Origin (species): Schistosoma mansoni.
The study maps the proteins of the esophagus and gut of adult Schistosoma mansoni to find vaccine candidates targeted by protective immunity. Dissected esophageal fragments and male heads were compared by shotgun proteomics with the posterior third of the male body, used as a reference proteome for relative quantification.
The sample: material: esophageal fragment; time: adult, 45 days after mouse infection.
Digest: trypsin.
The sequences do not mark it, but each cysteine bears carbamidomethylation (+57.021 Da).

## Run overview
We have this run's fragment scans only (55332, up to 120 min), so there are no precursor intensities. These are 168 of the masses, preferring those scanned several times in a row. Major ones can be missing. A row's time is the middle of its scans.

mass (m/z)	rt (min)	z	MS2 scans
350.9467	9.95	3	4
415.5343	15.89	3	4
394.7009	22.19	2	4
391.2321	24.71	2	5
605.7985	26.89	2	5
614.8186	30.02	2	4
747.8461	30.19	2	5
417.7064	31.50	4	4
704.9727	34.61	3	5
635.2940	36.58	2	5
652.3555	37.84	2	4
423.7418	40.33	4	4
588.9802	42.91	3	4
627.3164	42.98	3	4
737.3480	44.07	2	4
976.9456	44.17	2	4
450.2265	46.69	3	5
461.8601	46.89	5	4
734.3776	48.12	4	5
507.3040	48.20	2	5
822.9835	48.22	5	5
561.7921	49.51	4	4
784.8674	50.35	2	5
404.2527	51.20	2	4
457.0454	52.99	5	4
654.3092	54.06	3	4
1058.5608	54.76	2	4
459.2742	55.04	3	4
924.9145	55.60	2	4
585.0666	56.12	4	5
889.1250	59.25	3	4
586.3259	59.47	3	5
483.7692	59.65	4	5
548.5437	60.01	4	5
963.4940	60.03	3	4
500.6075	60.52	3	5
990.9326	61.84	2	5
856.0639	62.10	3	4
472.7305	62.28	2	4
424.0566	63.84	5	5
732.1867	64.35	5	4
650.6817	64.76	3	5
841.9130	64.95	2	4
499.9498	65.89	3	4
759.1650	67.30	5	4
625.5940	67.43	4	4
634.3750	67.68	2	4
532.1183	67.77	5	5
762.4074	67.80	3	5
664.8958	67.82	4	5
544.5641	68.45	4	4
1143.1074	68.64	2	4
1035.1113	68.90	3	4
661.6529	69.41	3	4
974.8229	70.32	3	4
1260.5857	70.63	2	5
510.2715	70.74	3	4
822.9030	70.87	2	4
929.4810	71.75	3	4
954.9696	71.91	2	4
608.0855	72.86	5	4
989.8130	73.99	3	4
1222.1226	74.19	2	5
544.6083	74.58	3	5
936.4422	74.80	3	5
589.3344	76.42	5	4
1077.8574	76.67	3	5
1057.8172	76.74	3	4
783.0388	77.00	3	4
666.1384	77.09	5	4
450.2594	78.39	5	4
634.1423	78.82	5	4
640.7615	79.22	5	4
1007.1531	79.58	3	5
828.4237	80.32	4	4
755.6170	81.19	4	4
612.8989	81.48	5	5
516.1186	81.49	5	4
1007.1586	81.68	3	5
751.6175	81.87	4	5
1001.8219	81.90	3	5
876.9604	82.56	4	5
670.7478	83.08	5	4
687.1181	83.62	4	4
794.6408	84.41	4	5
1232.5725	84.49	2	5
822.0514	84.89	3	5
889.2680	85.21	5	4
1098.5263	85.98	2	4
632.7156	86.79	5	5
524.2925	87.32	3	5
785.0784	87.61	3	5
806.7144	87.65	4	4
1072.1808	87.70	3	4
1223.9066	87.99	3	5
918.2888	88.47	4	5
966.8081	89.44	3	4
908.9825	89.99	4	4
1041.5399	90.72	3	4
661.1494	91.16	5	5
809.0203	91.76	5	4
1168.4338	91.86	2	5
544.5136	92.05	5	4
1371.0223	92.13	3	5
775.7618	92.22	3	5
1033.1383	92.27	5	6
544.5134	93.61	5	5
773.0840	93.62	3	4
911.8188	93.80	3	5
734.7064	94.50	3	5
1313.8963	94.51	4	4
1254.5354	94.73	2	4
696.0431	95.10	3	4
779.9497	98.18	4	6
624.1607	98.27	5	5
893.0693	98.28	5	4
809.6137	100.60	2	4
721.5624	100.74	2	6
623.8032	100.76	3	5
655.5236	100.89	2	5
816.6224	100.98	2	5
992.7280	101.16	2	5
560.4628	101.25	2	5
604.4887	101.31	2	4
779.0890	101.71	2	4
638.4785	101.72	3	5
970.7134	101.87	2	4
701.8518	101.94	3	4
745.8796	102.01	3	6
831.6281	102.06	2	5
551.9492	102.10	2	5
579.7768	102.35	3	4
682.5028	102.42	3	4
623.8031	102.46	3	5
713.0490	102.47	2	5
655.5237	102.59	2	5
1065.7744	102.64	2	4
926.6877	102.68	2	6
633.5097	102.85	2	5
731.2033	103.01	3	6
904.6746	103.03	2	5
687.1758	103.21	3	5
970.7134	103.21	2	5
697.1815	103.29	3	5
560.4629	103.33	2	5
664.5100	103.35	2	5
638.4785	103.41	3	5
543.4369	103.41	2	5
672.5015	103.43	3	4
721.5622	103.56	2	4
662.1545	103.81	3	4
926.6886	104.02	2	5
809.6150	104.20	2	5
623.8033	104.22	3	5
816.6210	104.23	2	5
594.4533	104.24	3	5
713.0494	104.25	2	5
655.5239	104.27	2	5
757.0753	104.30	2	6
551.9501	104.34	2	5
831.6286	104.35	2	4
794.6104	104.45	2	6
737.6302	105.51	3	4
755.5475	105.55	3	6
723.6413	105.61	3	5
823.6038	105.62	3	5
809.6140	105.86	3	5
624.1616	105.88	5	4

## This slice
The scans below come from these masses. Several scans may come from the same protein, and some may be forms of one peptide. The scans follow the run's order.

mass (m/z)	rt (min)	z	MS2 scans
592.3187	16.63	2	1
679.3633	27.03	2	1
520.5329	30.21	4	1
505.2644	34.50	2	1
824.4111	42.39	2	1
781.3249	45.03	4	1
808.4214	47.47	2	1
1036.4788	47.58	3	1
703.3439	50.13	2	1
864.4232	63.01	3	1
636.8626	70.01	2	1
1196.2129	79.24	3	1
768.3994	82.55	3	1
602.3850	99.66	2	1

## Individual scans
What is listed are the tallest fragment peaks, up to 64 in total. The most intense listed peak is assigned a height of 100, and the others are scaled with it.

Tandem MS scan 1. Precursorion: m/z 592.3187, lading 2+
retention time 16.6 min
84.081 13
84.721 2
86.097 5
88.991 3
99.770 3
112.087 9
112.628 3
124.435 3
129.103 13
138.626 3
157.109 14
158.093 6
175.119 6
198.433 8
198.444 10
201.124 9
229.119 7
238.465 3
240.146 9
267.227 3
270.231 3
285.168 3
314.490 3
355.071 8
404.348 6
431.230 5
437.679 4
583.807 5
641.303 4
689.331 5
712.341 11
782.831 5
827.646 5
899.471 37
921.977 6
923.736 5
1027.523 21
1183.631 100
First choice: RQPINANASGR 0.90
Protein: MAP/microtubule affinity-regulating kinase 3 (G4LVH5)
Assignments: 86.10 immonium L/I | 112.09 immonium R-NH3 | 157.11 y1-H2O | 158.09 y1-NH3 | 175.12 y1 | 285.17 b2 | 583.81 precursor-NH3^2 | 689.33 y7 | 899.47 y9 | 1027.52 y10 | 1183.63 precursor

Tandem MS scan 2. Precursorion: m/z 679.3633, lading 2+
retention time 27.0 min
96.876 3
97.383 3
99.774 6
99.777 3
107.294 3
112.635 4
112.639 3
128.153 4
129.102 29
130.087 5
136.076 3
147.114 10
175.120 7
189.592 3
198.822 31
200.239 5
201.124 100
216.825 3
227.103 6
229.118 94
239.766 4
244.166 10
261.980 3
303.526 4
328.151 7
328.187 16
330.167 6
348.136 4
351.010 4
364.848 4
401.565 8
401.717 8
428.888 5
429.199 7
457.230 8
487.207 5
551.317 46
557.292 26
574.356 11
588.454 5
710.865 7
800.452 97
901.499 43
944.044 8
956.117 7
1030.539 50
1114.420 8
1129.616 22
First choice: DIVETPETTKPK 0.99
Protein: Protein phosphatase 1 binding protein, putative (A0A3Q0KQ98)
Assignments: 129.10 y1-H2O | 130.09 y1-NH3 | 147.11 y1 | 201.12 a2 | 227.10 internal PE | 229.12 b2 | 244.17 y2 | 328.15 internal ETP | 328.19 b3 | 330.17 internal VET | 429.20 internal TPET | 457.23 b4 | 557.29 internal PETTK | 574.36 y5 | 800.45 y7 | 901.50 y8 | 1030.54 y9 | 1129.62 y10

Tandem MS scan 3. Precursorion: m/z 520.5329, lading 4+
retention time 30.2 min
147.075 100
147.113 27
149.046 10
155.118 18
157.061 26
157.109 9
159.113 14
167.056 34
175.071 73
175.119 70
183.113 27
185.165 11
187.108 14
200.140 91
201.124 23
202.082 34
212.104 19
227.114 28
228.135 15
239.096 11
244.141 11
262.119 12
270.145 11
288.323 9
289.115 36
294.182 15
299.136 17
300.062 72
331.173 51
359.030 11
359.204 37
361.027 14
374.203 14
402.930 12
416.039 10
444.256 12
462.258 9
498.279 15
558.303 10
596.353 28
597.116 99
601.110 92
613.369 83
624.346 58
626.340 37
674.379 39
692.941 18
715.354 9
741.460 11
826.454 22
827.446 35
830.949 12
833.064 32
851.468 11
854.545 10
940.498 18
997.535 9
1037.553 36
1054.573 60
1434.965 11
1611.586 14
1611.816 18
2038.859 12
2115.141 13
First choice: SSNISSRPPVPNSLQRPSR 0.90
Protein: Protein phosphatase 1 binding protein, putative (A0A3Q0KQ98)
Assignments: 147.08 a2 | 157.06 b2-H2O | 157.11 y1-H2O | 175.07 b2 | 175.12 y1 | 244.14 y2-H2O | 289.12 b3 | 294.18 internal PPV | 299.14 internal PNS | 331.17 internal SSR | 359.20 y3 | 444.26 internal ISSR | 498.28 y4-NH3 | 626.34 y5-NH3 | 674.38 y12^2 | 826.45 y7-NH3 | 830.95 y15-NH3^2 | 940.50 y8-NH3 | 1037.55 y9-NH3 | 1054.57 y9

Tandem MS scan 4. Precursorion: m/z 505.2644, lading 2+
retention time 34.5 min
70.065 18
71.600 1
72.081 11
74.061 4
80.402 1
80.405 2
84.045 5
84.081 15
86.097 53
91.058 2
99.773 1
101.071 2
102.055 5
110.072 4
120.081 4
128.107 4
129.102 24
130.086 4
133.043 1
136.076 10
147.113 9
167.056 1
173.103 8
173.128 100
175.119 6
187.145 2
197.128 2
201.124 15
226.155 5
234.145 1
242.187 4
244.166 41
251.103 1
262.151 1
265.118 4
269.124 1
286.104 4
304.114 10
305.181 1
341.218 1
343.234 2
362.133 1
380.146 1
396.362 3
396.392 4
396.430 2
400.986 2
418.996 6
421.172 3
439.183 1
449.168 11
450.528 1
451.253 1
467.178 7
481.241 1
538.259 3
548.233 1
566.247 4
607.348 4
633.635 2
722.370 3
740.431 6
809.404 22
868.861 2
First choice: SLSDTYVPK 0.99
Protein: Protein phosphatase 1 binding protein, putative (A0A3Q0KQ98)
Assignments: 70.07 immonium P | 72.08 immonium V | 74.06 immonium T | 84.08 immonium K-NH3 | 86.10 immonium L/I | 129.10 y1-H2O | 130.09 y1-NH3 | 136.08 immonium Y | 147.11 y1 | 173.13 a2 | 197.13 internal VP | 201.12 b2 | 226.16 y2-H2O | 244.17 y2 | 265.12 internal TY | 286.10 internal SDT-H2O | 304.11 internal SDT | 343.23 y3 | 362.13 internal DTY-H2O | 380.15 internal DTY | 467.18 internal SDTY | 607.35 y5 | 722.37 y6 | 809.40 y7

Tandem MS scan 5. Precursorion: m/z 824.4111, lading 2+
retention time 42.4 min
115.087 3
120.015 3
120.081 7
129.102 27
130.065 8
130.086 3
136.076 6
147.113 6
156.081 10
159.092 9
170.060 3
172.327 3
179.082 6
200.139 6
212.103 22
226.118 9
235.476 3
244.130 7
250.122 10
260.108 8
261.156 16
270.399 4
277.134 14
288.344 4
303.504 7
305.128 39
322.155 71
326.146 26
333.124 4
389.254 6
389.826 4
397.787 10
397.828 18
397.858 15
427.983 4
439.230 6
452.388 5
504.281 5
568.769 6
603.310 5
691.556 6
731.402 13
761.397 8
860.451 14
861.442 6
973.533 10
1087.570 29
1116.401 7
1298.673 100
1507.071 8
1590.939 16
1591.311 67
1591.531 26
First choice: WYPNNLENLDKNK 0.99
Protein: Smp_200530 (G4VAQ7)
Assignments: 129.10 y1-H2O | 130.09 y1-NH3 | 136.08 immonium Y | 147.11 y1 | 159.09 immonium W | 212.10 internal PN | 244.13 y2-NH3 | 261.16 y2 | 322.16 a2 | 326.15 internal PNN | 389.25 y3 | 439.23 internal PNNL | 504.28 y4 | 731.40 y6 | 860.45 y7 | 973.53 y8 | 1087.57 y9 | 1298.67 y11

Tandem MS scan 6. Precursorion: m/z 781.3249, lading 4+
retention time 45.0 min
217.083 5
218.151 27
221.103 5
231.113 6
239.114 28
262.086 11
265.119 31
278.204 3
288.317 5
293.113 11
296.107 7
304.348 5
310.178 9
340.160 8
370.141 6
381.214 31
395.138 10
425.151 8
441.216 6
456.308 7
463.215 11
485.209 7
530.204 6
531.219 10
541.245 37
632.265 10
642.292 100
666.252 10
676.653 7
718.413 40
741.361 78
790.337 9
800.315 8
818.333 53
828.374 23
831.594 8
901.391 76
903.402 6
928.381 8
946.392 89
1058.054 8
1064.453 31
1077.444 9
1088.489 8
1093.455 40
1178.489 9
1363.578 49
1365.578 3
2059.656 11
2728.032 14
First choice: YETHTGEQFWDNNHGQNYCVTCYAK 0.99
Protein: Protein phosphatase 1 binding protein, putative (A0A3Q0KQ98)
Assignments: 218.15 y2 | 221.10 internal TH-H2O | 239.11 internal TH | 262.09 internal TC | 265.12 a2 | 293.11 b2 | 340.16 internal THT | 381.21 y3 | 395.14 internal CYA | 425.15 internal TCY | 530.20 internal WDNN | 531.22 b4 | 541.25 y4 | 632.27 b5 | 642.29 y5 | 741.36 y6 | 790.34 a7 | 800.32 b7-H2O | 818.33 b7 | 901.39 y7 | 928.38 b8-H2O | 946.39 b8 | 1064.45 y8 | 1093.46 b9 | 1178.49 y9 | 1363.58 y11

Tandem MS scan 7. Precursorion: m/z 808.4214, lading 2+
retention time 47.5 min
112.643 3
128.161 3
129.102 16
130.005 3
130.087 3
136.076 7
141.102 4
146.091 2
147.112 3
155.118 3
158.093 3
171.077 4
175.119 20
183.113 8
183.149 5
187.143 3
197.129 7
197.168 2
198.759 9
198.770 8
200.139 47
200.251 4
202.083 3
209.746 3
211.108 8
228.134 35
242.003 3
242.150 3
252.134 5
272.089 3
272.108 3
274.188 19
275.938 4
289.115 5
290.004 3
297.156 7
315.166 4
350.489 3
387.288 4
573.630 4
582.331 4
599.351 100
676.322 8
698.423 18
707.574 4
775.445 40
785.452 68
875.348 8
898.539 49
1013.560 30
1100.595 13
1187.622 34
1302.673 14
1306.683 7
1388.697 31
First choice: NLSNSSDISVPVEVR 0.99
Protein: Protein phosphatase 1 binding protein, putative (A0A3Q0KQ98)
Assignments: 158.09 y1-NH3 | 175.12 y1 | 197.13 internal VP | 200.14 a2 | 202.08 internal SN | 211.11 b2-NH3 | 228.13 b2 | 274.19 y2 | 289.12 internal SNS | 297.16 b3-H2O | 315.17 b3 | 599.35 y5 | 698.42 y6 | 785.45 y7 | 898.54 y8 | 1013.56 y9 | 1100.60 y10 | 1187.62 y11 | 1388.70 y13

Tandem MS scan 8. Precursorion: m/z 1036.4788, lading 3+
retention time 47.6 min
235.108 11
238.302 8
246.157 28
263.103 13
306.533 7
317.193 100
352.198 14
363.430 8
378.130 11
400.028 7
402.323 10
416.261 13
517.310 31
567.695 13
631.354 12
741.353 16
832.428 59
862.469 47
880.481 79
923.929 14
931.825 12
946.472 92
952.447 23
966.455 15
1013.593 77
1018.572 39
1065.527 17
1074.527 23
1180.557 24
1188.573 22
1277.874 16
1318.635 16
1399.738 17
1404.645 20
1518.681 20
First choice: TIHSTNSPNIDFDFDTNNQNSNNTVAAR 0.99
Protein: MAP/microtubule affinity-regulating kinase 3 (G4LVH5)
Assignments: 235.11 internal DF-CO | 246.16 y2 | 263.10 internal DF | 317.19 y3 | 352.20 b3 | 378.13 internal DFD | 416.26 y4 | 517.31 y5 | 631.35 y6 | 741.35 b7 | 832.43 y8 | 946.47 y9 | 952.45 b9 | 1065.53 b10 | 1074.53 y10 | 1180.56 b11 | 1188.57 y11 | 1518.68 y14

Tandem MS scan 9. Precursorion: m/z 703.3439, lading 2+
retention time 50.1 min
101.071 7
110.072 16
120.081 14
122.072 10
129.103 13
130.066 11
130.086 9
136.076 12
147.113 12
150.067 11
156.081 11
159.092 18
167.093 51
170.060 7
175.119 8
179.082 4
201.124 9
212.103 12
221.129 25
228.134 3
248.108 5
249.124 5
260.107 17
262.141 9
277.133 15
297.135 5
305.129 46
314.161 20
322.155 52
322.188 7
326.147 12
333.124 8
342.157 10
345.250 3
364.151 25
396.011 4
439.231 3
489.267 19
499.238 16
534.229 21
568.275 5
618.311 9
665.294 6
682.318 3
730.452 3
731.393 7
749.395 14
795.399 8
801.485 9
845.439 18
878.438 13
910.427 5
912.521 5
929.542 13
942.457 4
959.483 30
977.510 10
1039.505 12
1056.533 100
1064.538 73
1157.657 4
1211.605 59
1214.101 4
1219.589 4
Against scan 5, the neutral mass is about 242.13 Da lighter. The peaks in common include that scan's y1. Shifted by that mass: that scan's y4 to 262.14 (y2 here), y6 to 489.27 (y4 here), y7 to 618.31 (y5 here), y8 to 731.39 (y6 here), y9 to 845.44 (y7 here).
First choice: WYPNNLENLDK 0.99
Protein: Smp_200530 (G4VAQ7)
Assignments: 129.10 y1-H2O | 130.09 y1-NH3 | 136.08 immonium Y | 147.11 y1 | 159.09 immonium W | 262.14 y2 | 322.16 a2 | 326.15 internal PNN | 439.23 internal PNNL | 489.27 y4 | 568.28 internal PNNLE | 618.31 y5 | 682.32 internal PNNLEN | 731.39 y6 | 845.44 y7 | 942.46 y8-NH3 | 959.48 y8 | 1039.51 y9-NH3 | 1056.53 y9 | 1219.59 y10

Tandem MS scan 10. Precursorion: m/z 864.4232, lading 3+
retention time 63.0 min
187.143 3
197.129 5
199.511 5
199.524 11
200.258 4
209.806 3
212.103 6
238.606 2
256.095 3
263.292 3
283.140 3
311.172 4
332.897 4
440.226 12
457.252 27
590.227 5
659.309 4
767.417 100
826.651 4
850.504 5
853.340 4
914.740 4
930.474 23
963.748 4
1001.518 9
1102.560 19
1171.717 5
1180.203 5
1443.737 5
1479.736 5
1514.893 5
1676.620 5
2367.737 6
First choice: GFTDEMATPVVGGGGLTAYPNVPGQR 0.90
Protein: MAP/microtubule affinity-regulating kinase 3 (G4LVH5)
Assignments: 197.13 internal PV | 212.10 internal PN | 283.14 internal PGQ | 311.17 internal PNV | 440.23 y4-NH3 | 457.25 y4 | 767.42 y7 | 853.34 b8 | 930.47 y8 | 1001.52 y9 | 1102.56 y10 | 1443.74 y15

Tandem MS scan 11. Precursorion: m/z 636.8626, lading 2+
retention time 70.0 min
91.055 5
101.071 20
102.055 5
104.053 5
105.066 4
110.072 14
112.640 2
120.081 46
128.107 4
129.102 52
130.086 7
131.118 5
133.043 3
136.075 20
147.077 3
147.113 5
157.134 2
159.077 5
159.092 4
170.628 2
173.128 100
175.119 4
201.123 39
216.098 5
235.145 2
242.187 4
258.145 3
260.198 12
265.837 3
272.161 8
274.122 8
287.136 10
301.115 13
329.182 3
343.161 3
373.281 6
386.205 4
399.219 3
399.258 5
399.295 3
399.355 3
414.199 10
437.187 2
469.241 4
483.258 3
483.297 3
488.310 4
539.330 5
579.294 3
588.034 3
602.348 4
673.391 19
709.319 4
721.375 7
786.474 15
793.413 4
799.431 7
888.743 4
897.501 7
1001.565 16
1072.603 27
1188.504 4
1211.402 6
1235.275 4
First choice: SIASQIANDLKL 0.99
Protein: MAP/microtubule affinity-regulating kinase 3 (G4LVH5)
Assignments: 101.07 immonium Q | 159.08 internal AS | 173.13 a2 | 201.12 b2 | 216.10 internal SQ | 242.19 y2-H2O | 260.20 y2 | 272.16 b3 | 287.14 internal ASQ | 301.12 internal AND | 329.18 internal SQI | 343.16 internal NDL | 373.28 y3 | 414.20 internal IAND | 469.24 b5-H2O | 488.31 y4 | 602.35 y5 | 673.39 y6 | 786.47 y7 | 897.50 y8-NH3 | 1001.57 y9 | 1072.60 y10

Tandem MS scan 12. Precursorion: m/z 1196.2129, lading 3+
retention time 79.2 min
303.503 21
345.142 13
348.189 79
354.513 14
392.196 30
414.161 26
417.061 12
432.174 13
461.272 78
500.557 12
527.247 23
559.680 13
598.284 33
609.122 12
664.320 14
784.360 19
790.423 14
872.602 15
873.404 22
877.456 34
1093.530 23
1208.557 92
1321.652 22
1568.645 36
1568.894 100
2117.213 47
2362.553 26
First choice: SDQTLAWAMSNLCIDNTTNEIDTDSSEILSNK 0.90
Protein: Protein phosphatase 1 binding protein, putative (A0A3Q0KQ98)
Assignments: 348.19 y3 | 414.16 b4-H2O | 432.17 b4 | 461.27 y4 | 527.25 b5-H2O | 598.28 b6-H2O | 784.36 b7-H2O | 790.42 y7 | 873.40 b8 | 877.46 y8 | 1093.53 y10 | 1208.56 y11 | 1321.65 y12

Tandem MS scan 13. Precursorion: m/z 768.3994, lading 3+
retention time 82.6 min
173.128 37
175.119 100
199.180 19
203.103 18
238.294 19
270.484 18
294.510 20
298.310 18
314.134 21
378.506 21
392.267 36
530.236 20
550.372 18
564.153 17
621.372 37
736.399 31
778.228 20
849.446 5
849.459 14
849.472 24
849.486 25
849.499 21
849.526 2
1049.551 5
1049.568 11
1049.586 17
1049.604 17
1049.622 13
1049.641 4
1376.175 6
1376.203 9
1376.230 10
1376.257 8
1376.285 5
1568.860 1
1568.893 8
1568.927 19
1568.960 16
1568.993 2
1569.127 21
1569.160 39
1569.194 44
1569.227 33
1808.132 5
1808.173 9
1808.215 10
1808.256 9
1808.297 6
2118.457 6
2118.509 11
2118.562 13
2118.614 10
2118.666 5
First choice: TTSDIVSSGFASTSILDYLVAR 0.90
Protein: Cleavage and polyadenylation specificity factor subunit 2 (A0A5K4FGX6)
Assignments: 175.12 y1 | 203.10 b2 | 621.37 y5 | 736.40 y6 | 849.49 y7 | 1049.60 y9

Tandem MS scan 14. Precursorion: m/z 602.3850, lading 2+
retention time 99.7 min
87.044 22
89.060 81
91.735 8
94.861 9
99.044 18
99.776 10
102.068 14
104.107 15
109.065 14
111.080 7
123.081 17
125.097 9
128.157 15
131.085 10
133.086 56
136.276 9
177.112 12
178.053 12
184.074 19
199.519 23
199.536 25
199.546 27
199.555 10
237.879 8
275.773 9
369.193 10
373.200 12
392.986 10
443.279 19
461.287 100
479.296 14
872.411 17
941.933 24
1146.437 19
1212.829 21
First choice: no confident match

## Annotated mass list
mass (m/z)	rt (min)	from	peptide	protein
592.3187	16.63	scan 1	RQPINANASGR	MAP/microtubule affinity-regulating kinase 3 (G4LVH5)
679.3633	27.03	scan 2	DIVETPETTKPK	Protein phosphatase 1 binding protein, putative (A0A3Q0KQ98)
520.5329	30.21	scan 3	SSNISSRPPVPNSLQRPSR	Protein phosphatase 1 binding protein, putative (A0A3Q0KQ98)
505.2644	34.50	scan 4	SLSDTYVPK	Protein phosphatase 1 binding protein, putative (A0A3Q0KQ98)
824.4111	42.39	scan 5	WYPNNLENLDKNK	Smp_200530 (G4VAQ7)
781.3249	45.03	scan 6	YETHTGEQFWDNNHGQNYCVTCYAK	Protein phosphatase 1 binding protein, putative (A0A3Q0KQ98)
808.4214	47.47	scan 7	NLSNSSDISVPVEVR	Protein phosphatase 1 binding protein, putative (A0A3Q0KQ98)
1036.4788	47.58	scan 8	TIHSTNSPNIDFDFDTNNQNSNNTVAAR	MAP/microtubule affinity-regulating kinase 3 (G4LVH5)
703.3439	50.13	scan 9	WYPNNLENLDK	Smp_200530 (G4VAQ7)
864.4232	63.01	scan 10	GFTDEMATPVVGGGGLTAYPNVPGQR	MAP/microtubule affinity-regulating kinase 3 (G4LVH5)
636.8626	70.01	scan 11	SIASQIANDLKL	MAP/microtubule affinity-regulating kinase 3 (G4LVH5)
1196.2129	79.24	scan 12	SDQTLAWAMSNLCIDNTTNEIDTDSSEILSNK	Protein phosphatase 1 binding protein, putative (A0A3Q0KQ98)
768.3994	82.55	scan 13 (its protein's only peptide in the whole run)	TTSDIVSSGFASTSILDYLVAR	Cleavage and polyadenylation specificity factor subunit 2 (A0A5K4FGX6) (rests on one peptide)
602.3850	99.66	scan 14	unknown	-

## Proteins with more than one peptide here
- Scans 1, 8, 10 and 11: 4 peptides of MAP/microtubule affinity-regulating kinase 3 (G4LVH5). These scans cover residues 563-588, 655-665, 890-917 and 1141-1152 of its 1152 residues.
- Scans 2, 3, 4, 6, 7 and 12: 6 peptides of Protein phosphatase 1 binding protein, putative (A0A3Q0KQ98). These scans cover residues 263-277, 361-392, 413-431, 468-479, 489-497 and 652-676 of its 690 residues.
- Scans 5 and 9: 2 peptides of Smp_200530 (G4VAQ7). These scans cover residues 63-75 of its 90 residues.